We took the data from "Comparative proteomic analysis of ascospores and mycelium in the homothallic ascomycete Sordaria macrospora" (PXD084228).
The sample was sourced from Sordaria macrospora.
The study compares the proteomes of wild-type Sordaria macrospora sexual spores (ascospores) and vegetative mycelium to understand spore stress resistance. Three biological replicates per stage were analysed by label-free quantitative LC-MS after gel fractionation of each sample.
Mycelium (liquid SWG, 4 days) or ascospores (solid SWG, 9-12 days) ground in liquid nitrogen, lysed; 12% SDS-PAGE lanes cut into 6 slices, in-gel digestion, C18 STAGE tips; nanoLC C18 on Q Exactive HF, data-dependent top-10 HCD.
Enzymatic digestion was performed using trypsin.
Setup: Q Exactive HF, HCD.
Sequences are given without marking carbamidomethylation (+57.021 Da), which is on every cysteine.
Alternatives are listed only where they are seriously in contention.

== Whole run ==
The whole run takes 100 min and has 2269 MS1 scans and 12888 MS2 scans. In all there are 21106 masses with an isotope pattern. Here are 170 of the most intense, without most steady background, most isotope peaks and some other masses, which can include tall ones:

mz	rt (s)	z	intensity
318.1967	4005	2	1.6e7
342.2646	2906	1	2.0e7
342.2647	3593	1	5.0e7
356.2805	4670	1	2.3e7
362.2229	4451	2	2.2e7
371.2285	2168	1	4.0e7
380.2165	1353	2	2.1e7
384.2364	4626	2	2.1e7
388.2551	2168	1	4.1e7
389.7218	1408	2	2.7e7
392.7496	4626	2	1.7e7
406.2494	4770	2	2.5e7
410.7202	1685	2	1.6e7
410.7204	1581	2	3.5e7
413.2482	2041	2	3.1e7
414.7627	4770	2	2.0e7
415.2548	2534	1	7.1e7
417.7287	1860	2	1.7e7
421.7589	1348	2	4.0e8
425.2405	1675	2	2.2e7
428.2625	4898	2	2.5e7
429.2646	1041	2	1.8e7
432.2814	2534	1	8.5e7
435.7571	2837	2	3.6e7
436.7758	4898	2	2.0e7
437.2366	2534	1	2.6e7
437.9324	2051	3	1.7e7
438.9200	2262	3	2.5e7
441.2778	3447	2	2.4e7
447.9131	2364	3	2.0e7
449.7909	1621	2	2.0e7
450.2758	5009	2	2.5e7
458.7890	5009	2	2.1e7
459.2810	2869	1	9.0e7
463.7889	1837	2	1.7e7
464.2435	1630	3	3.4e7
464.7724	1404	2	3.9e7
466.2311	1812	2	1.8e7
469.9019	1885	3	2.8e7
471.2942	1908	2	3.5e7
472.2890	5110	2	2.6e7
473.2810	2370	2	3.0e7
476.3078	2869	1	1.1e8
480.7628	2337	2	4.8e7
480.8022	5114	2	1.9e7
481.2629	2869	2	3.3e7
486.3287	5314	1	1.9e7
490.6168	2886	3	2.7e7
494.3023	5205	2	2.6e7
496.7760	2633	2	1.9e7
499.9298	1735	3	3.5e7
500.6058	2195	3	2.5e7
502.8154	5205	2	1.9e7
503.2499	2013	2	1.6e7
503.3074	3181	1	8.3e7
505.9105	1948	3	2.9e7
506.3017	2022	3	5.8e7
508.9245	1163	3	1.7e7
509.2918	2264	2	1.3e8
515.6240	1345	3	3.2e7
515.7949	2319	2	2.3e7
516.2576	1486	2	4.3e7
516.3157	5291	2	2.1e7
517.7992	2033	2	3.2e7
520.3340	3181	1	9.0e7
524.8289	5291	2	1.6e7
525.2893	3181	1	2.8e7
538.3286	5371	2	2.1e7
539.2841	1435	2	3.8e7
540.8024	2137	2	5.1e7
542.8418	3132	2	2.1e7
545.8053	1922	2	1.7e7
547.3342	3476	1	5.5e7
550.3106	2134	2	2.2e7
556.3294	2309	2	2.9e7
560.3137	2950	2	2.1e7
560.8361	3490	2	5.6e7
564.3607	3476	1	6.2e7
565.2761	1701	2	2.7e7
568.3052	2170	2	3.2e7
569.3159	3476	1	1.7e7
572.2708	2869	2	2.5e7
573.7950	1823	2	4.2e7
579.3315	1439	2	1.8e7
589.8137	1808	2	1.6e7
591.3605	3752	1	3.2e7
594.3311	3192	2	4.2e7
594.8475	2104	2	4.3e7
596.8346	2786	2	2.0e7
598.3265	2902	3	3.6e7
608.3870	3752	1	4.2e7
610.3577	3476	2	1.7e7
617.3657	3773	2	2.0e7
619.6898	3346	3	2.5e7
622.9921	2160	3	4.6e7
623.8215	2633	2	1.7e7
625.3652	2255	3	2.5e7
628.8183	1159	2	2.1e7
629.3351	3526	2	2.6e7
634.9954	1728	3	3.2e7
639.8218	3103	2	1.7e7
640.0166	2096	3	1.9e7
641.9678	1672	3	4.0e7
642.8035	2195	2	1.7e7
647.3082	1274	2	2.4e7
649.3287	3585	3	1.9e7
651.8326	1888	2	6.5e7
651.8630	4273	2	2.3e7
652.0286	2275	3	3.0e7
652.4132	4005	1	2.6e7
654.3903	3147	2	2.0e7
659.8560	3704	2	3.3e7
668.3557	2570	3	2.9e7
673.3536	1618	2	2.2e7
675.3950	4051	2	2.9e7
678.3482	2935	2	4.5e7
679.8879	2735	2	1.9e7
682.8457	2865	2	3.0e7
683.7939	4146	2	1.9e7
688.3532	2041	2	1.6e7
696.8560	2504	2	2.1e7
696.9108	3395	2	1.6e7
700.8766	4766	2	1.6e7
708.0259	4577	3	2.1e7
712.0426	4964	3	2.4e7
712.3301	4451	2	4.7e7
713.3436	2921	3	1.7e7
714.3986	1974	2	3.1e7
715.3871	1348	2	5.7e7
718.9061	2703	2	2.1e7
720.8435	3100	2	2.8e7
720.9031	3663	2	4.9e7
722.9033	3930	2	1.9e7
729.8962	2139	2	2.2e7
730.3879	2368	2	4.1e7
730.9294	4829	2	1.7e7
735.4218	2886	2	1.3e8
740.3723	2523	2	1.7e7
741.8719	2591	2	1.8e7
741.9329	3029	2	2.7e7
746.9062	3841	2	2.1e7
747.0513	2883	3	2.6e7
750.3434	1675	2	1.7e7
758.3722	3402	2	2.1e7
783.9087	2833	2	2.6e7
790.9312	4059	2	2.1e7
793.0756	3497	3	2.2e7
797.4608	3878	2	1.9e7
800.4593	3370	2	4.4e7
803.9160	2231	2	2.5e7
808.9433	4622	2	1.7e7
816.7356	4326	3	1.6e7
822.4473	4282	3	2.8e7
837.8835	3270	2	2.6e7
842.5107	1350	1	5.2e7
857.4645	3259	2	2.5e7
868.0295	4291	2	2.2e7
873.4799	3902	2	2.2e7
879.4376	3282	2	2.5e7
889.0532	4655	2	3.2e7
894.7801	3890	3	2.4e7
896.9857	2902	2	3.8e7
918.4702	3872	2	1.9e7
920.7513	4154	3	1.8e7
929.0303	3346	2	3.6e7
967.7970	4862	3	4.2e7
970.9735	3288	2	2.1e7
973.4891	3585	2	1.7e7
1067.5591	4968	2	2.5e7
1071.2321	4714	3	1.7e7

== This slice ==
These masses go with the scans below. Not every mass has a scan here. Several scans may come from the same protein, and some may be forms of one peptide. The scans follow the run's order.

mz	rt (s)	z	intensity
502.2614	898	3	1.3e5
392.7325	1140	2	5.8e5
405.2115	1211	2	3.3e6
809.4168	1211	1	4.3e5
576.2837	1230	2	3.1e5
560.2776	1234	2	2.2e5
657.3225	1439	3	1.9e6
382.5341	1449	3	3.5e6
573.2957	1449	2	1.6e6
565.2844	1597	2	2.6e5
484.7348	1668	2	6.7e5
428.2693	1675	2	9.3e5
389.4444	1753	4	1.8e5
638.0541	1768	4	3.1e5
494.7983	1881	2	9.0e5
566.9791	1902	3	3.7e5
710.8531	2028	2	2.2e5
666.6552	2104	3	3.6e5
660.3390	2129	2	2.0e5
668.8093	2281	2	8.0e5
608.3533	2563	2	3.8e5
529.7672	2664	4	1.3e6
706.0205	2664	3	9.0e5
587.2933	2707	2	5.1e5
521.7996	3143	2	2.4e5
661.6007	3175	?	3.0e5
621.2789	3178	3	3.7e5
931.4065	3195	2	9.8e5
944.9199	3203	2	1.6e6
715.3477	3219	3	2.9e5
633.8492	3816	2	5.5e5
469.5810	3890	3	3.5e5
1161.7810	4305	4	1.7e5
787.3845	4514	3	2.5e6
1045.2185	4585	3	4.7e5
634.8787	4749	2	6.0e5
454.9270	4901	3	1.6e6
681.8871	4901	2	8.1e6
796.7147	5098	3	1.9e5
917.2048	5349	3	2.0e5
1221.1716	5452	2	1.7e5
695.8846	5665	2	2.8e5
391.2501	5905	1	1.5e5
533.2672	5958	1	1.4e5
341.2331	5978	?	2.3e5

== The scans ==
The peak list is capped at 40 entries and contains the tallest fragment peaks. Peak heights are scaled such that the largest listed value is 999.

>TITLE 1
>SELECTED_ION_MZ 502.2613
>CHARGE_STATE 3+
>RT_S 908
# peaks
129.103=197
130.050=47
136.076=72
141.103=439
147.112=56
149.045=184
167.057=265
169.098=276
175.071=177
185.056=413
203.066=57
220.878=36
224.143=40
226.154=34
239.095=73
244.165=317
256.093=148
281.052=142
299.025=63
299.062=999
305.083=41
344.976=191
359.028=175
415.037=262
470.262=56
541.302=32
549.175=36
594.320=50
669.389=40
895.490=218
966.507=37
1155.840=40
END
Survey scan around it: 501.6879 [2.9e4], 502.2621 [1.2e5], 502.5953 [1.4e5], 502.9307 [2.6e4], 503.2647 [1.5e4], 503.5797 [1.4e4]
Peak annotations:
147.11: y1
244.17: y2
470.26: y4
541.30: y5
669.39: y6
895.49: y8
966.51: y9
203.07: b2
129.10: y1-H2O
226.15: y2-H2O
185.06: b2-H2O
256.09: b3-H2O
175.07: a2
594.32: int(PAPEKA)
Proposed sequence: DSAPAPAPEKAPEPK (confidence 0.99)
From: dihydrolipoyllysine-residue succinyltransferase (SMACR_08326, A0A8S8ZL88)

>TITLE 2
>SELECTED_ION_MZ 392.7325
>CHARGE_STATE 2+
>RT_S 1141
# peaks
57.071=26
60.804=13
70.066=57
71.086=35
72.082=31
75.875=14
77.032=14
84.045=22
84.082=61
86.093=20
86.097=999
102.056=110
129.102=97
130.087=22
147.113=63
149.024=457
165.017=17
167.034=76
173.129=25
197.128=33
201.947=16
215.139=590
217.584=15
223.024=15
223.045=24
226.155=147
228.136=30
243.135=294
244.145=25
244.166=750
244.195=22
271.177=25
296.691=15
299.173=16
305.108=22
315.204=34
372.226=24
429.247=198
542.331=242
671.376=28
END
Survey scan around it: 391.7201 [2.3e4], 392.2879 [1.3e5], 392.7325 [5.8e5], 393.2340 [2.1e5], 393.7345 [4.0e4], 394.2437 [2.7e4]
Peak annotations:
147.11: y1
244.17: y2
315.20: y3
372.23: y4
429.25: y5
542.33: y6
671.38: y7
243.14: b2
129.10: y1-H2O
130.09: y1-NH3
226.16: y2-H2O
215.14: a2
228.14: int(LGG)
299.17: int(LGGA)
70.07: P immonium
84.05: E-H2O immonium
84.08: K-NH3 immonium
86.10: L/I immonium
102.06: E immonium
Proposed sequence: LELGGAPK (confidence 0.99)
From: dihydrolipoyllysine-residue succinyltransferase (SMACR_08326, A0A8S8ZL88)

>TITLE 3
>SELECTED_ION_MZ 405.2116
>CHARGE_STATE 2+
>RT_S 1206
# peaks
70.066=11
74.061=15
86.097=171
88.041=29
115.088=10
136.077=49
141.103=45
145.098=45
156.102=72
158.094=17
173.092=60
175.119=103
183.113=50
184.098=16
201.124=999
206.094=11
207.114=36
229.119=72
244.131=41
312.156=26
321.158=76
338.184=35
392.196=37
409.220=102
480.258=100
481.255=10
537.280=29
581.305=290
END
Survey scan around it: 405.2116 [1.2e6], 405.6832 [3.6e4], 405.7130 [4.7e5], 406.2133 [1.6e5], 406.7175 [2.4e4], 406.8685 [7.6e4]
Peak annotations:
175.12: y1
338.18: y2
409.22: y3
480.26: y4
581.31: y5
229.12: b2
158.09: y1-NH3
321.16: y2-NH3
392.20: y3-NH3
312.16: b3-H2O
88.04: a1
201.12: a2
145.10: int(TA-CO)
173.09: int(TA)
244.13: int(TAA)
74.06: T immonium
86.10: L/I immonium
136.08: Y immonium
Proposed sequence: DITAAYR (confidence 0.99)
From: 6-phosphogluconate dehydrogenase, decarboxylating (SMACR_02832, A0A8S9A005)

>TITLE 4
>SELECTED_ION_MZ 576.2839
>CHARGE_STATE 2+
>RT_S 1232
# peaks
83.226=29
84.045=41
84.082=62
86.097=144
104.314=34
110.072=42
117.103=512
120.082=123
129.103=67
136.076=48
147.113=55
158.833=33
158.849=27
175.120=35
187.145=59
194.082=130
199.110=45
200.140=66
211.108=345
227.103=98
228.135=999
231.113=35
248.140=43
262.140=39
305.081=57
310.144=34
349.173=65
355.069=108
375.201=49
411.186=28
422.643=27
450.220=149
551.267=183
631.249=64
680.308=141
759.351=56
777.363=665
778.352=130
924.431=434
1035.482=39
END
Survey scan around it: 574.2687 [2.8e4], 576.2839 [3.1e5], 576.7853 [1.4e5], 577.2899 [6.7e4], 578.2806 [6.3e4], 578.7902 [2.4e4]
Peak annotations:
147.11: y1
262.14: y2
349.17: y3
450.22: y4
551.27: y5
680.31: y6
777.36: y7
924.43: y8
228.14: b2
375.20: b3
129.10: y1-H2O
759.35: y7-H2O
211.11: b2-NH3
200.14: a2
199.11: int(PE-CO)
227.10: int(PE)
84.05: E-H2O immonium
84.08: K-NH3 immonium
120.08: F immonium
Proposed sequence: VQFPETTSDK (confidence 0.99)
From: Uncharacterized protein (SMACR_00311, A0A8S9A492)

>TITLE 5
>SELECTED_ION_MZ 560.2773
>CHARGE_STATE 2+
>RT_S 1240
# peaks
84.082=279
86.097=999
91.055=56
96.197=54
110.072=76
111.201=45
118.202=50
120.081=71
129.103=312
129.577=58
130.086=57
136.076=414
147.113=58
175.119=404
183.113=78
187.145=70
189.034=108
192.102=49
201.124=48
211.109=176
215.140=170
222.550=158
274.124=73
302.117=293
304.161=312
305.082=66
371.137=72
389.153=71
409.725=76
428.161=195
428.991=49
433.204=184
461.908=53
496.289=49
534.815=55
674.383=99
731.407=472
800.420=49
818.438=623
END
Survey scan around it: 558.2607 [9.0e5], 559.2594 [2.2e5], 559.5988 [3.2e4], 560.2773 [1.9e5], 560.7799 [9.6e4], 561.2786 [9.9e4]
Peak annotations:
175.12: y1
304.16: y2
433.20: y3
674.38: y5
731.41: y6
818.44: y7
409.73: y7++
189.03: b1
302.12: b2
389.15: b3
800.42: y7-H2O
371.14: b3-H2O
428.16: b4-H2O
274.12: a2
183.11: int(LS-H2O)
201.12: int(LS)
84.08: K-NH3 immonium
86.10: L/I immonium
Proposed sequence: [Formyl]-CLSGIKEER (confidence 0.90)
From: 6-phosphogluconate dehydrogenase, decarboxylating (SMACR_02832, A0A8S9A005)

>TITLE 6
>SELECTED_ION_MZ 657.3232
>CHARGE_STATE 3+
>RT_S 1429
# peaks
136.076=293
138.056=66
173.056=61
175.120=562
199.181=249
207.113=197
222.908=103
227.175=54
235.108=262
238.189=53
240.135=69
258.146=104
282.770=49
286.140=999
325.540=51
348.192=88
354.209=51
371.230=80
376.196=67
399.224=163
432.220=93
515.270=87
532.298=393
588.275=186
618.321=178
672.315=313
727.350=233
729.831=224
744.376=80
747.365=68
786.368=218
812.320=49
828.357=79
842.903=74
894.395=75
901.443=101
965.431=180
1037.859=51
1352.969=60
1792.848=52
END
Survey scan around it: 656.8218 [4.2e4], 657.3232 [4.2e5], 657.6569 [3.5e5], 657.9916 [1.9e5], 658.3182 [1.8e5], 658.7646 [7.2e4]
Peak annotations:
175.12: y1
532.30: y4
744.38: y6
672.32: y12++
729.83: y13++
786.37: y14++
842.90: y15++
173.06: b2
286.14: b3
399.22: b4
515.27: y4-NH3
727.35: y6-NH3
258.15: a3
371.23: a4
199.18: int(II-CO)
227.18: int(II)
Proposed sequence: GDIIIDGGNSHFPDSNRR (confidence 0.90)
From: 6-phosphogluconate dehydrogenase, decarboxylating (SMACR_02832, A0A8S9A005)

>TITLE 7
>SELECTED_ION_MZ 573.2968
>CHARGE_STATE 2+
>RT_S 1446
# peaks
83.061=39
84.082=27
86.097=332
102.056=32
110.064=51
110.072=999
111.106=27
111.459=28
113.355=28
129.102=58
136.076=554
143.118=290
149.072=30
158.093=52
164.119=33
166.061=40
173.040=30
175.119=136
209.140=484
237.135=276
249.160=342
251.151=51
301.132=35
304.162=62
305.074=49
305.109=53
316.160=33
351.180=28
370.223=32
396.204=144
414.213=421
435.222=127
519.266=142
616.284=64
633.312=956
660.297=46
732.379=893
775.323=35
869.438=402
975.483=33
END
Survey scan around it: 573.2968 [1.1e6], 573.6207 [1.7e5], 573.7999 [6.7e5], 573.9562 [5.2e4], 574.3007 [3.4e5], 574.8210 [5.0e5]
Peak annotations:
175.12: y1
519.27: y4
633.31: y5
732.38: y6
869.44: y7
435.22: y7++
414.21: b3
158.09: y1-NH3
316.16: y3-NH3
616.28: y5-NH3
396.20: b3-H2O
249.16: a2
209.14: int(HV-CO)
237.14: int(HV)
251.15: int(IH)
301.13: int(NW)
351.18: int(HVN)
86.10: L/I immonium
110.07: H immonium
136.08: Y immonium
Proposed sequence: YIHVNWTGR (confidence 0.99)
From: 6-phosphogluconate dehydrogenase, decarboxylating (SMACR_02832, A0A8S9A005)

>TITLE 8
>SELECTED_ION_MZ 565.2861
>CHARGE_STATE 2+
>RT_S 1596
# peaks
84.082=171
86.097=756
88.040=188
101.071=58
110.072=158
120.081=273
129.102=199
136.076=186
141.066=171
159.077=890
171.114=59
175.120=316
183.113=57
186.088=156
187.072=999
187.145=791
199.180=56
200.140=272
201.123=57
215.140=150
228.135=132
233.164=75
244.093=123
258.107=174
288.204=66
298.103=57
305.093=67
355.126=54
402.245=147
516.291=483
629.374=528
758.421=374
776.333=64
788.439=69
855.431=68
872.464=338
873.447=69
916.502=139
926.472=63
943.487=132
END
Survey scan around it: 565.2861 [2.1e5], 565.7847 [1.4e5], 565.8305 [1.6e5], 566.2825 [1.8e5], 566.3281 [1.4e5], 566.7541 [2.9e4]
Peak annotations:
175.12: y1
288.20: y2
402.25: y3
516.29: y4
629.37: y5
758.42: y6
872.46: y7
943.49: y8
187.07: b2
258.11: b3
855.43: y7-NH3
926.47: y8-NH3
355.13: b4-NH3
88.04: a1
159.08: a2
186.09: int(AN)
200.14: int(LN-CO)
228.14: int(LN)
244.09: int(NE)
86.10: L/I immonium
Proposed sequence: DAANELNNLR (confidence 0.99)
From: Uncharacterized protein (SMACR_02175, A0A8S8ZR61)

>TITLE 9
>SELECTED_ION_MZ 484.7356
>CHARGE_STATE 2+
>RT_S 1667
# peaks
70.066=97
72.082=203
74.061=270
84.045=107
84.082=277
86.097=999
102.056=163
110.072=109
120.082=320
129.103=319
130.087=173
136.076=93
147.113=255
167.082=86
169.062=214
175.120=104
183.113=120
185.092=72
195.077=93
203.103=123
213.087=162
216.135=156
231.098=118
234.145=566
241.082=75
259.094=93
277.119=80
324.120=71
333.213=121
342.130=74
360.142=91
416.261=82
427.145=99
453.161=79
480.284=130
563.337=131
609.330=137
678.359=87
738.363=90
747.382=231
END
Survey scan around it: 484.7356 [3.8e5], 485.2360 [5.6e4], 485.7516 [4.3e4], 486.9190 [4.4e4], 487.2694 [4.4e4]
Peak annotations:
147.11: y1
234.15: y2
333.21: y3
480.28: y4
609.33: y5
738.36: y6
231.10: b2
360.14: b3
129.10: y1-H2O
130.09: y1-NH3
216.14: y2-H2O
213.09: b2-H2O
342.13: b3-H2O
102.06: a1
203.10: a2
241.08: int(EE-H2O)
259.09: int(EE)
277.12: int(EF)
72.08: V immonium
74.06: T immonium
84.05: E-H2O immonium
84.08: K-NH3 immonium
120.08: F immonium
Proposed sequence: [Formyl]-TTEEFVSK (confidence 0.85)
From: 6-phosphogluconate dehydrogenase, decarboxylating (SMACR_02832, A0A8S9A005)

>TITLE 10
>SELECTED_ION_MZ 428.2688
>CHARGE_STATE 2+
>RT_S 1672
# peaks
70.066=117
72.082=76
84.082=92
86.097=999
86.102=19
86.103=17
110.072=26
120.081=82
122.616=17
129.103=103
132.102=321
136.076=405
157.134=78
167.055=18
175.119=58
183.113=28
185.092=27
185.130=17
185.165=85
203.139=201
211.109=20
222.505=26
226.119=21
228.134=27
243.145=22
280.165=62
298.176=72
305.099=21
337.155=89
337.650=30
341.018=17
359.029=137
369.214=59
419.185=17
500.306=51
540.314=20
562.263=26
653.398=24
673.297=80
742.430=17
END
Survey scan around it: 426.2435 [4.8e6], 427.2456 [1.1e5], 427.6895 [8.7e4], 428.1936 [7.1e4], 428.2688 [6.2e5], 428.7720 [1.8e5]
Peak annotations:
132.10: y1
203.14: y2
500.31: y5
228.13: b2
540.31: b5
653.40: b6
185.13: y2-H2O
211.11: b2-NH3
185.09: int(PS)
243.15: int(NK)
280.17: int(PSI-H2O)
298.18: int(PSI)
369.21: int(PSIA)
70.07: P immonium
84.08: K-NH3 immonium
86.10: L/I immonium
Proposed sequence: LNKPSIAL (confidence 0.98)
From: 6-phosphogluconate dehydrogenase, decarboxylating (SMACR_02832, A0A8S9A005)

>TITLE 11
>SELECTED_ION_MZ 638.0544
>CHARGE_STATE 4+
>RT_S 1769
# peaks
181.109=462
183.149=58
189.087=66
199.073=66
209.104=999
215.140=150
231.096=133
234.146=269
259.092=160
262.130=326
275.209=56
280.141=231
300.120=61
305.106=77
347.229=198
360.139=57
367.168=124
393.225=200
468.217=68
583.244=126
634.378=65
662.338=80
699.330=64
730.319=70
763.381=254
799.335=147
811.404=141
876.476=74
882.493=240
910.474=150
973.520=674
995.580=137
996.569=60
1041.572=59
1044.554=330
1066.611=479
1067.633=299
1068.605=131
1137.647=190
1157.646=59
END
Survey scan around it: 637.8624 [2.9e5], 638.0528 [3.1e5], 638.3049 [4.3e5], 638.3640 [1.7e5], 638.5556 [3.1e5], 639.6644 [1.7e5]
Peak annotations:
275.21: y2
662.34: y5
763.38: y6
876.48: y7
973.52: y8
1044.55: y9
1157.65: y10
367.17: b3
468.22: b4
583.24: b5
730.32: b6
799.34: b7-H2O
360.14: int(TEE)
Proposed sequence: TQHTDFSESTEEIAPLTEEEKK (confidence 0.99)
From: Uncharacterized protein (SMACR_05524, A0A8S8ZZB1)

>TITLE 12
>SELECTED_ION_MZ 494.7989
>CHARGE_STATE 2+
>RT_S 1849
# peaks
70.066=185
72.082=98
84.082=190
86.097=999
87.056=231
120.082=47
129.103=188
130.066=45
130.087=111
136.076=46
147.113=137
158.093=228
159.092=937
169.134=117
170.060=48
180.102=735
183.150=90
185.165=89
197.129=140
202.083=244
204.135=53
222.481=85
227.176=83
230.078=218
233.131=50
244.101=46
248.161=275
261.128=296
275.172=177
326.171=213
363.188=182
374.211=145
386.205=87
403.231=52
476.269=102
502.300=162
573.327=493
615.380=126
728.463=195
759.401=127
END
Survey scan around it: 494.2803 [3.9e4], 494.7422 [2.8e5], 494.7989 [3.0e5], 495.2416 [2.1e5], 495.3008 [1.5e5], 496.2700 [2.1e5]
Peak annotations:
147.11: y1
204.14: y2
275.17: y3
403.23: y4
502.30: y5
615.38: y6
728.46: y7
261.13: b2
374.21: b3
129.10: y1-H2O
130.09: y1-NH3
386.21: y4-NH3
197.13: b2-CH4SO
233.13: a2
72.08: V immonium
84.08: K-NH3 immonium
86.10: L/I immonium
Proposed sequence: IM[Oxidation]LLVQAGK (confidence 0.99)
From: 6-phosphogluconate dehydrogenase, decarboxylating (SMACR_02832, A0A8S9A005)

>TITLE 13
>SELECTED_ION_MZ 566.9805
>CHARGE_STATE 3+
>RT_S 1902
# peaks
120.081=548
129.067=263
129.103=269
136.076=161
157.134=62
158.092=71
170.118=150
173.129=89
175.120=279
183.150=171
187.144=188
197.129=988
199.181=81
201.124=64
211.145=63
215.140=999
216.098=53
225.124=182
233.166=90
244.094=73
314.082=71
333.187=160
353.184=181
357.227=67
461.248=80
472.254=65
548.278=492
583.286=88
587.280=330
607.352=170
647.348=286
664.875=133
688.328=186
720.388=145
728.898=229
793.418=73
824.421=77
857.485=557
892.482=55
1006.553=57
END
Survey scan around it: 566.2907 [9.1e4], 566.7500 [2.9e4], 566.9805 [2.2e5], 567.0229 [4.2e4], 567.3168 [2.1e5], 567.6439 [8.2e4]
Peak annotations:
175.12: y1
333.19: y3
461.25: y4
548.28: y5
647.35: y6
857.49: y8
607.35: y11++
664.88: y12++
728.90: y13++
158.09: y1-NH3
720.39: y13-NH3++
225.12: b2-H2O
353.18: b3-H2O
824.42: b7-H2O
215.14: a2
173.13: int(SL-CO)
183.15: int(PI-CO)
201.12: int(SL)
211.15: int(PI)
216.10: int(SQ)
244.09: int(QD)
357.23: int(SLR)
472.25: int(DSLR)
Proposed sequence: EIQDSLRPIVSQTGR (confidence 0.99)
From: Uncharacterized protein (SMACR_02175, A0A8S8ZR61)

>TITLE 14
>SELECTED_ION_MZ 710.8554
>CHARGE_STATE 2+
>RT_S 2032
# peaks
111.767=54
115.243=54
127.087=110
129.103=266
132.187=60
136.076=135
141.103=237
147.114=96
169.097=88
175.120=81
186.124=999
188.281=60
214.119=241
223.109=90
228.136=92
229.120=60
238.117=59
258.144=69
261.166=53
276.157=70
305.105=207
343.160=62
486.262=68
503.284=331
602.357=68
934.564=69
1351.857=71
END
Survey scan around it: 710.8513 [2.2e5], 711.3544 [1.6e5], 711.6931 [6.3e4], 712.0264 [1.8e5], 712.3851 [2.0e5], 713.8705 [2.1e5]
Peak annotations:
147.11: y1
276.16: y2
503.28: y4
602.36: y5
214.12: b2
343.16: b3
129.10: y1-H2O
258.14: y2-H2O
486.26: y4-NH3
186.12: a2
228.14: int(NI)
229.12: int(VE)
Proposed sequence: NVETM[Oxidation]DLVNIEK (confidence 0.95)
From: dihydrolipoyllysine-residue succinyltransferase (SMACR_08326, A0A8S8ZL88)

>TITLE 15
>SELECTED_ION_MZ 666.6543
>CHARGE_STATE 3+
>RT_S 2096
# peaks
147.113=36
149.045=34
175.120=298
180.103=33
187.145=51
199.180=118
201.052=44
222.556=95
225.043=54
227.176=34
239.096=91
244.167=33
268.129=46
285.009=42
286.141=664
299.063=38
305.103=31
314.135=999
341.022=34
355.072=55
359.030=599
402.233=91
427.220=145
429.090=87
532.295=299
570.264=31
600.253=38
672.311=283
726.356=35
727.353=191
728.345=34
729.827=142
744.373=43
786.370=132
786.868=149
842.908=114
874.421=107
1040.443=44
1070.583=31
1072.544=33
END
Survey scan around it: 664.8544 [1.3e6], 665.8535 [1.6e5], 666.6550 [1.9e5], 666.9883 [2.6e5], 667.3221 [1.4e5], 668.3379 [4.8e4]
Peak annotations:
175.12: y1
532.30: y4
744.37: y6
672.31: y12++
729.83: y13++
786.37: y14++
842.91: y15++
201.05: b2
314.14: b3
427.22: b4
726.36: y6-H2O
727.35: y6-NH3
874.42: y7-NH3
286.14: a3
199.18: int(II-CO)
227.18: int(II)
570.26: int(PDSNR)
786.87: y14++ isotope
Proposed sequence: [Formyl]-GDIIIDGGNSHFPDSNRR (confidence 0.40)
From: 6-phosphogluconate dehydrogenase, decarboxylating (SMACR_02832, A0A8S9A005), if the peptide is right

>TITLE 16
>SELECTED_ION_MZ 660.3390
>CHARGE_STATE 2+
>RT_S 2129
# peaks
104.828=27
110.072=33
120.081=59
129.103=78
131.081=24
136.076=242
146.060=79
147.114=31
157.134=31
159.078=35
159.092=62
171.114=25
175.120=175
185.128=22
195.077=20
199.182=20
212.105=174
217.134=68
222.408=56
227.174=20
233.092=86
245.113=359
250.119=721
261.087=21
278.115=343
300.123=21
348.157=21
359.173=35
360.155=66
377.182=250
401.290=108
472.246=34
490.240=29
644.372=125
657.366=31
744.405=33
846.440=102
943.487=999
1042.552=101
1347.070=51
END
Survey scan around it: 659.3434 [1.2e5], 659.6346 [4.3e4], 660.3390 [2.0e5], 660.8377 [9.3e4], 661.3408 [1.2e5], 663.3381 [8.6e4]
Peak annotations:
175.12: y1
401.29: y3
644.37: y5
846.44: y7
943.49: y8
472.25: y8++
1042.55: y9
278.12: b2
377.18: b3
261.09: b2-NH3
359.17: b3-H2O
360.16: b3-NH3
250.12: a2
199.18: int(LL-CO)
227.17: int(LL)
136.08: Y immonium
Proposed sequence: NYVPSDQDLLR (confidence 0.99)
From: Guanine nucleotide-binding protein alpha-2 subunit (gsa2, B3KYI9)

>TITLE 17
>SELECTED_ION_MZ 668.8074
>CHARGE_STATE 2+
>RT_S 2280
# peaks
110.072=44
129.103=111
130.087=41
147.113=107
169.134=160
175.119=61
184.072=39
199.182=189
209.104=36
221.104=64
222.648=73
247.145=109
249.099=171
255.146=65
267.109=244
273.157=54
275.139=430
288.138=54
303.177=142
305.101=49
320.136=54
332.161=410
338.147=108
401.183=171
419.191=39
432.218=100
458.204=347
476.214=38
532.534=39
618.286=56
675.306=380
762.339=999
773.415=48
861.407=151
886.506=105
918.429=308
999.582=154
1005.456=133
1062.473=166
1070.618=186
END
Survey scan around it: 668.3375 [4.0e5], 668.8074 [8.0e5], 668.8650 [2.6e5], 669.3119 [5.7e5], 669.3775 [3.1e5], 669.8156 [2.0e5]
Peak annotations:
175.12: y1
303.18: y3
432.22: y4
618.29: y6
675.31: y7
762.34: y8
861.41: y9
918.43: y10
1005.46: y11
1062.47: y12
275.14: b2
332.16: b3
419.19: b4
476.21: b5
401.18: b4-H2O
458.20: b5-H2O
247.15: a2
Proposed sequence: [Formyl]-FVGSGVSGGEEGAR (confidence 0.85)
From: 6-phosphogluconate dehydrogenase, decarboxylating (SMACR_02832, A0A8S9A005)

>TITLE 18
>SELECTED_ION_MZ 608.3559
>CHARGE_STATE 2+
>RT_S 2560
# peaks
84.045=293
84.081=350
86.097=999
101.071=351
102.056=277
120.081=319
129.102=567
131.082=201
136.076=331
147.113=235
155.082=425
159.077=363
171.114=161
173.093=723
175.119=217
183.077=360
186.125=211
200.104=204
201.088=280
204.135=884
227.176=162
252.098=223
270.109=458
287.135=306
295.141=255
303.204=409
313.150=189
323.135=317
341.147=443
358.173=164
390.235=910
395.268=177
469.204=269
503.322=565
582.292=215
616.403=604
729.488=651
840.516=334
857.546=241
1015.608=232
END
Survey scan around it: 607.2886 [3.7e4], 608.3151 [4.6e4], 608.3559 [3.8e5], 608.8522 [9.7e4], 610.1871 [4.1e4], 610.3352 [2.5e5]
Peak annotations:
147.11: y1
204.14: y2
303.20: y3
390.24: y4
503.32: y5
616.40: y6
729.49: y7
857.55: y8
1015.61: y10
201.09: b2
129.10: y1-H2O
186.13: y2-H2O
840.52: y8-NH3
183.08: b2-H2O
270.11: b3-H2O
341.15: b4-H2O
469.20: b5-H2O
582.29: b6-H2O
102.06: a1
173.09: a2
131.08: int(AS-CO)
159.08: int(AS)
200.10: int(AQ)
227.18: int(LL)
287.14: int(SAQ)
358.17: int(ASAQ)
84.05: E-H2O immonium
84.08: K-NH3 immonium
86.10: L/I immonium
101.07: Q immonium
Proposed sequence: EASAQLLLSVGK (confidence 0.99)
From: Uncharacterized protein (SMACR_02175, A0A8S8ZR61)

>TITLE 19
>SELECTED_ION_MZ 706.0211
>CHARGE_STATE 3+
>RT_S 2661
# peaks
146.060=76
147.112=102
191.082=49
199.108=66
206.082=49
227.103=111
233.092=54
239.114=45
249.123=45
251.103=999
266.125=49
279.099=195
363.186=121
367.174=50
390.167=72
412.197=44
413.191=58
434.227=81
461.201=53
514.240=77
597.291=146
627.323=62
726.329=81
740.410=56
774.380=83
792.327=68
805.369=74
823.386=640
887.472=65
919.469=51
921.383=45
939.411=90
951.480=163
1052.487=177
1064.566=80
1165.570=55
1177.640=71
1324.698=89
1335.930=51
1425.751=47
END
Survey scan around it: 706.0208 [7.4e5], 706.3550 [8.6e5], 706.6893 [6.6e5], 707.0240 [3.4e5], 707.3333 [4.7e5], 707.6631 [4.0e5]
Peak annotations:
147.11: y1
363.19: y3
434.23: y4
597.29: y5
726.33: y6
823.39: y7
412.20: y7++
951.48: y8
1064.57: y9
1177.64: y10
1324.70: y11
1425.75: y12
919.47: y16++
279.10: b2
792.33: b7
939.41: b8
1052.49: b9
1165.57: b10
805.37: y7-H2O
921.38: b8-H2O
461.20: b8-H2O++
251.10: a2
199.11: int(PE-CO)
227.10: int(PE)
239.11: int(HT)
249.12: int(TF)
266.13: int(GAH)
367.17: int(GAHT)
390.17: int(PEY)
413.19: int(FGAH)
Proposed sequence: DYFGAHTFLIKPEYASEK (confidence 0.99)
From: 6-phosphogluconate dehydrogenase, decarboxylating (SMACR_02832, A0A8S9A005)

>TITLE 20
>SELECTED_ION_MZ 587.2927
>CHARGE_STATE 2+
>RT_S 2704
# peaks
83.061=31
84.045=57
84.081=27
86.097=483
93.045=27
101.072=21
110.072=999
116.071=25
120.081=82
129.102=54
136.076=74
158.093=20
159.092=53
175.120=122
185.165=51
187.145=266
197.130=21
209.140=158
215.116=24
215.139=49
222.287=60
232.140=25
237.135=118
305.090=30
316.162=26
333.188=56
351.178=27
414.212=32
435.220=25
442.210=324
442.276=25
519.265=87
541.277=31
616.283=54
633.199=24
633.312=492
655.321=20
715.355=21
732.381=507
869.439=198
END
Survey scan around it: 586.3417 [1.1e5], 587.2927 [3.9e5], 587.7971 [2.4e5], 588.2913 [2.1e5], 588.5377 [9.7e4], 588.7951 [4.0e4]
Against scan 7, the neutral mass is about 27.99 Da heavier. Recurring here: that scan's y1, y4, y5, y6, y7 and y7++. Moved by the same mass: that scan's b3 to 442.21.
Peak annotations:
175.12: y1
232.14: y2
333.19: y3
519.27: y4
633.31: y5
732.38: y6
869.44: y7
435.22: y7++
442.21: b3
541.28: b4
655.32: b5
158.09: y1-NH3
215.12: y2-NH3
316.16: y3-NH3
616.28: y5-NH3
715.36: y6-NH3
414.21: a3
209.14: int(HV-CO)
237.14: int(HV)
351.18: int(HVN)
86.10: L/I immonium
110.07: H immonium
136.08: Y immonium
159.09: W immonium
Proposed sequence: [Formyl]-YIHVNWTGR (confidence 0.90)
From: 6-phosphogluconate dehydrogenase, decarboxylating (SMACR_02832, A0A8S9A005)

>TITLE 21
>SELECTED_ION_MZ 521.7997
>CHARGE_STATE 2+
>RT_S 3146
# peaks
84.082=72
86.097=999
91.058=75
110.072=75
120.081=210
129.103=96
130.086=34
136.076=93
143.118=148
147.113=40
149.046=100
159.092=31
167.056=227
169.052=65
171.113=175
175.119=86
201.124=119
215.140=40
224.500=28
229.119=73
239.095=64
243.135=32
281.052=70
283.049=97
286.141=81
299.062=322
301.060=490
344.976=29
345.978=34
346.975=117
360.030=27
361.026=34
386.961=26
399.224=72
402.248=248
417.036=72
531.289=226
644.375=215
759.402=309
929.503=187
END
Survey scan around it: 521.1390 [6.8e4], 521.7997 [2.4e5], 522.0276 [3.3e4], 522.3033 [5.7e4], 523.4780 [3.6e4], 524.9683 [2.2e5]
Peak annotations:
175.12: y1
402.25: y4
531.29: y5
644.38: y6
759.40: y7
929.50: y9
171.11: b2
399.22: b4
143.12: a2
201.12: int(LD-CO)
215.14: int(LE-CO)
229.12: int(LD)
243.14: int(LE)
286.14: int(GLD)
86.10: L/I immonium
Proposed sequence: LGLDLEGLGR (confidence 0.98)
From: Elongator complex protein 6 (SMACR_05411, A0A8S8ZNH0)

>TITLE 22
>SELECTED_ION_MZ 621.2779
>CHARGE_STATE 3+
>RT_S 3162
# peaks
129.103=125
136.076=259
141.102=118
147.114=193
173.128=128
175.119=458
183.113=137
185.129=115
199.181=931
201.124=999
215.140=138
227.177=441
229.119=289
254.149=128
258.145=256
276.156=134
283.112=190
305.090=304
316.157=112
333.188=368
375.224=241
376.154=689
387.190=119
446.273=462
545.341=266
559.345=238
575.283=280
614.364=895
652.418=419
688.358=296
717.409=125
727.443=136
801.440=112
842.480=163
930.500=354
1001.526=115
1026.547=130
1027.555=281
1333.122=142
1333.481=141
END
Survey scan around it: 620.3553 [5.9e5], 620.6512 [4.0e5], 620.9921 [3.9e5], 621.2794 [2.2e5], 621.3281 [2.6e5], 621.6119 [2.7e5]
Peak annotations:
147.11: y1
276.16: y2
375.22: y3
559.35: y5
717.41: y7
229.12: b2
376.15: b3
129.10: y1-H2O
258.15: y2-H2O
201.12: a2
136.08: Y immonium
Proposed sequence: DIM[Oxidation]YFNDDDGTALVEK (confidence 0.90)
From: 6-phosphogluconate dehydrogenase, decarboxylating (SMACR_02832, A0A8S9A005)

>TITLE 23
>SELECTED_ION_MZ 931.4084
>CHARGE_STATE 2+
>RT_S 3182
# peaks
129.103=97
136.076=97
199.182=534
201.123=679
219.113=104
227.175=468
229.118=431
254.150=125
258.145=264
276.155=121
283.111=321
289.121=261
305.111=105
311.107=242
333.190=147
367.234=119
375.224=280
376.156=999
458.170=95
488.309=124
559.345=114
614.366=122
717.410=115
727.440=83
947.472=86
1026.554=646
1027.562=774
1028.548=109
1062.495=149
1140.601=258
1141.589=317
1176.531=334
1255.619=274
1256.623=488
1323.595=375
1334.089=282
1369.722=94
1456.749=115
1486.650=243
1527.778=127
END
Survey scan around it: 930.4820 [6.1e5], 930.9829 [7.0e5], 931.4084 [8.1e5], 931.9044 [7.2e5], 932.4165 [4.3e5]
Same neutral mass as scan 22, at another charge and at about the same time. Recurring here: scan 22's b2, b3, y2, y3, y5 and y7.
Peak annotations:
276.16: y2
375.22: y3
488.31: y4
559.35: y5
717.41: y7
947.47: y9
1062.50: y10
1176.53: y11
1323.60: y12
1486.65: y13
229.12: b2
376.16: b3
129.10: y1-H2O
258.15: y2-H2O
201.12: a2
283.11: int(M[Oxidation]Y-CO)
311.11: int(M[Oxidation]Y)
136.08: Y immonium
Proposed sequence: DIM[Oxidation]YFNDDDGTALVEK (confidence 0.90)
From: 6-phosphogluconate dehydrogenase, decarboxylating (SMACR_02832, A0A8S9A005)

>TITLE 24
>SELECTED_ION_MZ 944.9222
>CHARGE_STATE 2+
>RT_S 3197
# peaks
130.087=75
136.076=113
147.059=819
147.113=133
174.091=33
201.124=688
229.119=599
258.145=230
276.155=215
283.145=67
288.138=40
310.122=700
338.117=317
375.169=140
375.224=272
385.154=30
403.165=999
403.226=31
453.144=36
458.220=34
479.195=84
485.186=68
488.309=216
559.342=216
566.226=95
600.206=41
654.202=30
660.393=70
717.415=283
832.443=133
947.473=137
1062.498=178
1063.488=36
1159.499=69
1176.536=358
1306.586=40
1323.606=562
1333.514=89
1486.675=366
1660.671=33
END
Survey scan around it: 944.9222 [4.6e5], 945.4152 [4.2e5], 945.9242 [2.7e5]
Peak annotations: no ion series assigned
Proposed sequence: not identified

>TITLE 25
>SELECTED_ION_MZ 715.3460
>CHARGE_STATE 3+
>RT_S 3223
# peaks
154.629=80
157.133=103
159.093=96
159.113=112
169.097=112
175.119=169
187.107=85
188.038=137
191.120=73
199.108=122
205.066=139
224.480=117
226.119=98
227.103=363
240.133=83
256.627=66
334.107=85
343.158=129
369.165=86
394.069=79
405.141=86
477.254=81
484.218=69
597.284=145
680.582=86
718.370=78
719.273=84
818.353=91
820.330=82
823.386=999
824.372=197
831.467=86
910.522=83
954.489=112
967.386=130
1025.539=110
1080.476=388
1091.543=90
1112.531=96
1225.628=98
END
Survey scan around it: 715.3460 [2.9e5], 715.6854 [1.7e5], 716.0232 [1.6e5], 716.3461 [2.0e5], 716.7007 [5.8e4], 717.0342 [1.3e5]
Peak annotations:
597.28: y5
823.39: y7
719.27: b6
820.33: b7
967.39: b8
1080.48: b9
Proposed sequence: [Formyl]-DYFGAHTFLIKPEYASEK (confidence 0.30)
From: 6-phosphogluconate dehydrogenase, decarboxylating (SMACR_02832, A0A8S9A005), if the peptide is right

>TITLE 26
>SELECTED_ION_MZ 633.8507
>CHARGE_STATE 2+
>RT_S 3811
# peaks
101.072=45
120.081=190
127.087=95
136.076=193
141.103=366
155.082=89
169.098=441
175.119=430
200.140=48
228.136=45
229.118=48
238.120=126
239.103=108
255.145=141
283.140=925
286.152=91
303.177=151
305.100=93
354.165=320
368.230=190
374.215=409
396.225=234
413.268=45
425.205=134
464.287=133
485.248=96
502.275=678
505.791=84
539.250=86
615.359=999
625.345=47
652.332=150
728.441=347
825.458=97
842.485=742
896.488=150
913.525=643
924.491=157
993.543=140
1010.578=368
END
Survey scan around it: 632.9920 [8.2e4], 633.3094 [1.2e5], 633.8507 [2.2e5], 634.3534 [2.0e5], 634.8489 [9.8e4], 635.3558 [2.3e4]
Peak annotations:
175.12: y1
303.18: y2
374.22: y3
502.28: y4
615.36: y5
728.44: y6
842.49: y7
913.53: y8
1010.58: y9
505.79: y9++
354.17: b3
425.21: b4
539.25: b5
652.33: b6
286.15: y2-NH3
485.25: y4-NH3
825.46: y7-NH3
993.54: y9-NH3
239.10: b2-H2O
229.12: a2
141.10: int(PA-CO)
169.10: int(PA)
200.14: int(NL-CO)
228.14: int(NL)
283.14: int(PAN)
396.23: int(LPAN)
101.07: Q immonium
Proposed sequence: [Formyl]-DLPANLLQAQR (confidence 0.90)
From: 6-phosphogluconate dehydrogenase, decarboxylating (SMACR_02832, A0A8S9A005)

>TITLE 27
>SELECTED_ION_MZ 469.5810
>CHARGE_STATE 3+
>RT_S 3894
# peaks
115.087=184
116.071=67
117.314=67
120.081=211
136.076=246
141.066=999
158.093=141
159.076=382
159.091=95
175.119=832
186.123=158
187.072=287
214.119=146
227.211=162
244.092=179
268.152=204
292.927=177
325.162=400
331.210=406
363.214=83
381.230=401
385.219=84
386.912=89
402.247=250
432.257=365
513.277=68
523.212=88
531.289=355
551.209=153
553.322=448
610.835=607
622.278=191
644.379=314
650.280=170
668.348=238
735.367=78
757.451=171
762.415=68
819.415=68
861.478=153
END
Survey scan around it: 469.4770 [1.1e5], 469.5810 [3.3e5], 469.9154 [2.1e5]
Peak annotations:
175.12: y1
402.25: y3
531.29: y4
644.38: y5
757.45: y6
650.28: b6
158.09: y1-NH3
385.22: y3-NH3
513.28: y4-H2O
Proposed sequence: SMSEKSILENLR (confidence 0.90)
From: SEN1 protein (SMACR_05480, A0A8S8ZDF3)

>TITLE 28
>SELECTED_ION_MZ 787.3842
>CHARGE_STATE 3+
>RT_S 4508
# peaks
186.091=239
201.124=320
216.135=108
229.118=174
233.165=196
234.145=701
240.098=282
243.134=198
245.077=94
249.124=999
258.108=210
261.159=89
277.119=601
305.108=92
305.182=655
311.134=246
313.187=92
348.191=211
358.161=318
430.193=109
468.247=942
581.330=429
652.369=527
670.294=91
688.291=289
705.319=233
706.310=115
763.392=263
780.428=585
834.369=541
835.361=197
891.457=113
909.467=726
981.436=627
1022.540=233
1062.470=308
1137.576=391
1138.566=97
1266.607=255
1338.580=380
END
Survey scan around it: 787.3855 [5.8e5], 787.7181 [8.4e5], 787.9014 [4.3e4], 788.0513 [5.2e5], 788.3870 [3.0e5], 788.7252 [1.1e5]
Peak annotations:
234.15: y2
305.18: y3
468.25: y4
581.33: y5
652.37: y6
780.43: y7
909.47: y8
1022.54: y9
1137.58: y10
1266.61: y11
277.12: b2
706.31: b6
834.37: b7
981.44: b8
1338.58: b11
216.14: y2-H2O
763.39: y7-NH3
891.46: y8-H2O
688.29: b6-H2O
249.12: a2
201.12: int(DL-CO)
229.12: int(DL)
233.17: int(FL-CO)
240.10: int(EQ-H2O)
243.13: int(LE)
245.08: int(ED)
258.11: int(EQ)
261.16: int(FL)
313.19: int(QAL)
348.19: int(ALY)
358.16: int(LED)
430.19: int(EGDK)
Proposed sequence: FEGDKEQFLEDLEQALYASK (confidence 0.99)
From: 6-phosphogluconate dehydrogenase, decarboxylating (SMACR_02832, A0A8S9A005)

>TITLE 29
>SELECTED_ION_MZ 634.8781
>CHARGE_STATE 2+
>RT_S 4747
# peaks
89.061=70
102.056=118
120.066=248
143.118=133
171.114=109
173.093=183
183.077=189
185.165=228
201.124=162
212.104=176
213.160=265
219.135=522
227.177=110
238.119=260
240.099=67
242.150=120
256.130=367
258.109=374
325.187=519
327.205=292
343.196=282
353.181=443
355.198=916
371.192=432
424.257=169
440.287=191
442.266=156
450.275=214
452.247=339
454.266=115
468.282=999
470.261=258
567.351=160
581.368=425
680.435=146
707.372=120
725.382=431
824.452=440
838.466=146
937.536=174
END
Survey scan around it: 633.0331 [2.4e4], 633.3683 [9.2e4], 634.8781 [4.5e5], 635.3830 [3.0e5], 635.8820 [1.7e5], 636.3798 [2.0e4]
Peak annotations:
120.07: y1
219.14: y2
258.11: b3
371.19: b4
470.26: b5
725.38: b8
824.45: b9
937.54: b10
201.12: y2-H2O
183.08: b2-H2O
240.10: b3-H2O
353.18: b4-H2O
452.25: b5-H2O
707.37: b8-H2O
102.06: a1
173.09: a2
343.20: a4
442.27: a5
143.12: int(GL-CO)
171.11: int(GL)
185.17: int(LV-CO)
213.16: int(LV)
227.18: int(LI)
238.12: int(PSA-H2O)
242.15: int(AGL)
256.13: int(PSA)
355.20: int(VPSA)
468.28: int(PSAVL)
581.37: int(PSAVLI)
Proposed sequence: EAGLVPSAVLIVT (confidence 0.99)
From: Uncharacterized protein (SMACR_05524, A0A8S8ZZB1)

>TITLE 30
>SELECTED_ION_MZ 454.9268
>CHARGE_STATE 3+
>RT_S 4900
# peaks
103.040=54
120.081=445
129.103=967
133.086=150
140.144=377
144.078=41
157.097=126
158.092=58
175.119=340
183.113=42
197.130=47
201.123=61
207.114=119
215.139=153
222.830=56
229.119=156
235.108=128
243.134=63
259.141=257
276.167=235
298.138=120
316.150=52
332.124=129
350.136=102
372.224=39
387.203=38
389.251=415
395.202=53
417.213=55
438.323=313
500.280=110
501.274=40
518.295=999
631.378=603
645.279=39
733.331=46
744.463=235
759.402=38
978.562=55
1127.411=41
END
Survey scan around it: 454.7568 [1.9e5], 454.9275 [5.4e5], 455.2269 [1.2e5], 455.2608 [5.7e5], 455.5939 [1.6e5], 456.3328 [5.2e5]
Peak annotations:
175.12: y1
276.17: y2
389.25: y3
518.30: y4
631.38: y5
744.46: y6
978.56: y8
157.10: b2
158.09: y1-NH3
259.14: y2-NH3
372.22: y3-NH3
500.28: y4-H2O
129.10: a2
197.13: int(IT-H2O)
201.12: int(LD-CO)
207.11: int(SF-CO)
215.14: int(IT)
229.12: int(LD)
235.11: int(SF)
243.13: int(IE)
298.14: int(LDS-H2O)
316.15: int(LDS)
332.12: int(DSF-H2O)
350.14: int(DSF)
120.08: F immonium
Proposed sequence: GVLDSFLIEITR (confidence 0.99)
From: 6-phosphogluconate dehydrogenase, decarboxylating (SMACR_02832, A0A8S9A005)

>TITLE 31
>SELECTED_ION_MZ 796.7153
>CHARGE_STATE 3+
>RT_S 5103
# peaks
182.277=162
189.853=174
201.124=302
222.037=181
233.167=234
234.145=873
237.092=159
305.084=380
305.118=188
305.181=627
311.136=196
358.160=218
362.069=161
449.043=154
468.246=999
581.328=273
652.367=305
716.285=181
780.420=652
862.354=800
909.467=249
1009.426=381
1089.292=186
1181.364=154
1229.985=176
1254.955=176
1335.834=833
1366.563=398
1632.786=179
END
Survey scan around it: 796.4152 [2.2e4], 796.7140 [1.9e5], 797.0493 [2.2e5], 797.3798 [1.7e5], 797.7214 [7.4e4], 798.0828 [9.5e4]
Compared with scan 28, this peptide measures about 27.99 Da heavier. Shared peaks include that scan's y2, y3, y4, y5, y6, y7 and y8. Shifted by that mass: that scan's b2 to 305.12, b7 to 862.35, b8 to 1009.43, b11 to 1366.56.
Peak annotations:
234.15: y2
305.18: y3
468.25: y4
581.33: y5
652.37: y6
780.42: y7
909.47: y8
305.12: b2
862.35: b7
1009.43: b8
1366.56: b11
716.29: b6-H2O
358.16: int(LED)
Proposed sequence: [Formyl]-FEGDKEQFLEDLEQALYASK (confidence 0.85)
From: 6-phosphogluconate dehydrogenase, decarboxylating (SMACR_02832, A0A8S9A005)

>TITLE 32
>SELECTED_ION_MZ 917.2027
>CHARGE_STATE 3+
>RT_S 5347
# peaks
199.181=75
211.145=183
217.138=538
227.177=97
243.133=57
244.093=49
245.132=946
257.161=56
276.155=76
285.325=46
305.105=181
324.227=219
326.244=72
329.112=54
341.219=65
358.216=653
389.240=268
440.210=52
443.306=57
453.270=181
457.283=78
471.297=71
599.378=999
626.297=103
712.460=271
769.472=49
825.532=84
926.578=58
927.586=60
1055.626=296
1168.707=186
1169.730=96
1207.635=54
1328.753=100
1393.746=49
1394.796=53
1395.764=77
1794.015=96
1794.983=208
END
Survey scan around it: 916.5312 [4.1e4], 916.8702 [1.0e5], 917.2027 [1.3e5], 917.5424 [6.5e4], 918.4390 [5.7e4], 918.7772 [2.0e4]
Peak annotations:
276.16: y2
389.24: y3
599.38: y5
712.46: y6
825.53: y7
926.58: y8
1055.63: y9
1168.71: y10
1794.02: y15
245.13: b2
358.22: b3
471.30: b4
769.47: b7
217.14: a2
443.31: a4
199.18: int(LL-CO)
211.15: int(LP)
227.18: int(LL)
243.13: int(IE)
244.09: int(DQ)
257.16: int(AGK)
324.23: int(LLP)
326.24: int(LLV)
341.22: int(LVQ)
440.21: int(PVDQ)
453.27: int(PLLE)
457.28: int(MLLV)
626.30: int(PVDQW)
927.59: y8 isotope
Proposed sequence: IMLLVQAGKPVDQWIETLLPLLEK as its M+2 isotope (confidence 0.90); else IMLLVQAGKPVDQ[Deamidated]WIETLLPLLEK as its M+1 isotope (confidence 0.05)
From: 6-phosphogluconate dehydrogenase, decarboxylating (SMACR_02832, A0A8S9A005)

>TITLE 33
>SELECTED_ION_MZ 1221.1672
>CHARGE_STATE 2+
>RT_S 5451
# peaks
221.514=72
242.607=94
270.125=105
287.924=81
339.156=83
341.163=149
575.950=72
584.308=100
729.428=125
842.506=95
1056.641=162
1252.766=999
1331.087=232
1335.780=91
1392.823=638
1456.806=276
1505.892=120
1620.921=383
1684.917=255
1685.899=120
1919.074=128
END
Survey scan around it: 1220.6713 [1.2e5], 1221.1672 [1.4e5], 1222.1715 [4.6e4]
Peak annotations:
729.43: y7
842.51: y8
1056.64: y10
1252.77: y12
1456.81: y14
1684.92: y16
1392.82: y14-CH4SO
1505.89: y15-CH4SO
1620.92: y16-CH4SO
270.13: b2-H2O
341.16: b3-H2O
Proposed sequence: WTAVNALDLGM[Oxidation]PVTLIAEAVLAR as its M+1 isotope (confidence 0.55); else WTAVN[Deamidated]ALDLGM[Oxidation]PVTLIAEAVLAR (confidence 0.30)
From: 6-phosphogluconate dehydrogenase, decarboxylating (SMACR_02832, A0A8S9A005)

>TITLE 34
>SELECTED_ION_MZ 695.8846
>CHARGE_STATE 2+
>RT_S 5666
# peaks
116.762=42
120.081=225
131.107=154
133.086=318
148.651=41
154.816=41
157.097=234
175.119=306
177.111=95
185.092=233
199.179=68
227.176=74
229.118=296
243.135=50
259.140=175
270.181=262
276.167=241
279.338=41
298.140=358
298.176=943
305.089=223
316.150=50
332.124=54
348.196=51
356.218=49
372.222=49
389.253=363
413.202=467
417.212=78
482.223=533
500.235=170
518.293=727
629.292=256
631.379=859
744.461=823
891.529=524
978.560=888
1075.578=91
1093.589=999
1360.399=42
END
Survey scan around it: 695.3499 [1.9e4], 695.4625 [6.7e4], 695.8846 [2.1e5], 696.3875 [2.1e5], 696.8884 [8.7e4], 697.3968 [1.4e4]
Compared with scan 30, this peptide measures about 28.00 Da heavier. Recurring here: scan 30's y1, y2, y3, y4, y5, y6 and y8. Shifted by that mass: scan 30's b2 to 185.09.
Peak annotations:
175.12: y1
276.17: y2
389.25: y3
518.29: y4
631.38: y5
744.46: y6
891.53: y7
978.56: y8
1093.59: y9
185.09: b2
298.18: b3
413.20: b4
500.24: b5
259.14: y2-NH3
372.22: y3-NH3
1075.58: y9-H2O
482.22: b5-H2O
629.29: b6-H2O
157.10: a2
270.18: a3
199.18: int(LI-CO)
227.18: int(LI)
229.12: int(LD)
243.14: int(IE)
298.14: int(LDS-H2O)
316.15: int(LDS)
356.22: int(LIE)
120.08: F immonium
Proposed sequence: [Formyl]-GVLDSFLIEITR (confidence 0.90)
From: 6-phosphogluconate dehydrogenase, decarboxylating (SMACR_02832, A0A8S9A005)

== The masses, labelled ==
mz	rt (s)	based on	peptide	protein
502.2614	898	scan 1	DSAPAPAPEKAPEPK	dihydrolipoyllysine-residue succinyltransferase (A0A8S8ZL88)
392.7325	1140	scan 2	LELGGAPK	dihydrolipoyllysine-residue succinyltransferase (A0A8S8ZL88)
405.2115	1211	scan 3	DITAAYR	6-phosphogluconate dehydrogenase, decarboxylating (A0A8S9A005)
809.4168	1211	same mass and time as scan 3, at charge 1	DITAAYR	6-phosphogluconate dehydrogenase, decarboxylating (A0A8S9A005)
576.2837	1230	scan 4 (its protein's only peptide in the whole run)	VQFPETTSDK	Uncharacterized protein (A0A8S9A492) (rests on one peptide)
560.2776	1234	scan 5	[Formyl]-CLSGIKEER	6-phosphogluconate dehydrogenase, decarboxylating (A0A8S9A005)
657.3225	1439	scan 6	GDIIIDGGNSHFPDSNRR	6-phosphogluconate dehydrogenase, decarboxylating (A0A8S9A005)
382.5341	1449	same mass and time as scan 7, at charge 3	YIHVNWTGR	6-phosphogluconate dehydrogenase, decarboxylating (A0A8S9A005)
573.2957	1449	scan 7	YIHVNWTGR	6-phosphogluconate dehydrogenase, decarboxylating (A0A8S9A005)
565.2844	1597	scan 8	DAANELNNLR	Uncharacterized protein (A0A8S8ZR61)
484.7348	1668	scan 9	[Formyl]-TTEEFVSK	6-phosphogluconate dehydrogenase, decarboxylating (A0A8S9A005)
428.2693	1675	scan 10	LNKPSIAL	6-phosphogluconate dehydrogenase, decarboxylating (A0A8S9A005)
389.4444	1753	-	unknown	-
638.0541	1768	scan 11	TQHTDFSESTEEIAPLTEEEKK	Uncharacterized protein (A0A8S8ZZB1)
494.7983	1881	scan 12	IM[Oxidation]LLVQAGK	6-phosphogluconate dehydrogenase, decarboxylating (A0A8S9A005)
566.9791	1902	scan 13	EIQDSLRPIVSQTGR	Uncharacterized protein (A0A8S8ZR61)
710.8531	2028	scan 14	NVETM[Oxidation]DLVNIEK	dihydrolipoyllysine-residue succinyltransferase (A0A8S8ZL88)
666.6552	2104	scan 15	[Formyl]-GDIIIDGGNSHFPDSNRR (only a guess)	6-phosphogluconate dehydrogenase, decarboxylating (A0A8S9A005), if the peptide is right
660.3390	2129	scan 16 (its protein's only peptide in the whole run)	NYVPSDQDLLR	gsa2 (rests on one peptide)
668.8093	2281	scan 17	[Formyl]-FVGSGVSGGEEGAR	6-phosphogluconate dehydrogenase, decarboxylating (A0A8S9A005)
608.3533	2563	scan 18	EASAQLLLSVGK	Uncharacterized protein (A0A8S8ZR61)
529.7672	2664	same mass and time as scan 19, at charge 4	DYFGAHTFLIKPEYASEK	6-phosphogluconate dehydrogenase, decarboxylating (A0A8S9A005)
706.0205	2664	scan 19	DYFGAHTFLIKPEYASEK	6-phosphogluconate dehydrogenase, decarboxylating (A0A8S9A005)
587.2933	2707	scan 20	[Formyl]-YIHVNWTGR	6-phosphogluconate dehydrogenase, decarboxylating (A0A8S9A005)
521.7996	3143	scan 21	LGLDLEGLGR	Elongator complex protein 6 (A0A8S8ZNH0)
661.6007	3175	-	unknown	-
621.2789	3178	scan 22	DIM[Oxidation]YFNDDDGTALVEK	6-phosphogluconate dehydrogenase, decarboxylating (A0A8S9A005)
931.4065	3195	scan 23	DIM[Oxidation]YFNDDDGTALVEK	6-phosphogluconate dehydrogenase, decarboxylating (A0A8S9A005)
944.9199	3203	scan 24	unknown	-
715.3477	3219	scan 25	[Formyl]-DYFGAHTFLIKPEYASEK (only a guess)	6-phosphogluconate dehydrogenase, decarboxylating (A0A8S9A005), if the peptide is right
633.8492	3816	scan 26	[Formyl]-DLPANLLQAQR	6-phosphogluconate dehydrogenase, decarboxylating (A0A8S9A005)
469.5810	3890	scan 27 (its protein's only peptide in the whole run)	SMSEKSILENLR	SEN1 protein (A0A8S8ZDF3) (rests on one peptide)
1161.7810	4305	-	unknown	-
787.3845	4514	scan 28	FEGDKEQFLEDLEQALYASK	6-phosphogluconate dehydrogenase, decarboxylating (A0A8S9A005)
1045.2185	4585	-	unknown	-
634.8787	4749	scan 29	EAGLVPSAVLIVT	Uncharacterized protein (A0A8S8ZZB1)
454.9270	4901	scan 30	GVLDSFLIEITR	6-phosphogluconate dehydrogenase, decarboxylating (A0A8S9A005)
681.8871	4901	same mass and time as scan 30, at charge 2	GVLDSFLIEITR	6-phosphogluconate dehydrogenase, decarboxylating (A0A8S9A005)
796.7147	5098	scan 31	[Formyl]-FEGDKEQFLEDLEQALYASK	6-phosphogluconate dehydrogenase, decarboxylating (A0A8S9A005)
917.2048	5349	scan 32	IMLLVQAGKPVDQWIETLLPLLEK as its M+2 isotope	6-phosphogluconate dehydrogenase, decarboxylating (A0A8S9A005)
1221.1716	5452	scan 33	WTAVNALDLGM[Oxidation]PVTLIAEAVLAR as its M+1 isotope (uncertain)	6-phosphogluconate dehydrogenase, decarboxylating (A0A8S9A005)
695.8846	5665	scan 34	[Formyl]-GVLDSFLIEITR	6-phosphogluconate dehydrogenase, decarboxylating (A0A8S9A005)
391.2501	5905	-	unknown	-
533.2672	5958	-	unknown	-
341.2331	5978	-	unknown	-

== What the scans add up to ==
- Scans 1, 2 and 14: 3 peptides of dihydrolipoyllysine-residue succinyltransferase (SMACR_08326, A0A8S8ZL88). These scans cover residues 114-121, 140-154 and 300-311 of its 417 residues.
- Scans 3, 5, 6, 7, 9, 10, 12, 17, 19, 20, 22, 23, 26, 28, 30, 31, 32, 33 and 34: 15 peptides of 6-phosphogluconate dehydrogenase, decarboxylating (SMACR_02832, A0A8S9A005). These scans cover residues 59-66, 73-114, 125-138, 227-254, 267-298, 314-333, 355-362, 377-383, 439-467 and 473-481 of its 492 residues. Scans 15 and 25 may belong here too.
- Scans 8, 13 and 18: 3 peptides of Uncharacterized protein (SMACR_02175, A0A8S8ZR61). These scans cover residues 76-90, 284-293 and 339-350 of its 405 residues.
- Scans 11 and 29: 2 peptides of Uncharacterized protein (SMACR_05524, A0A8S8ZZB1). These scans cover residues 98-119 and 302-314 of its 314 residues.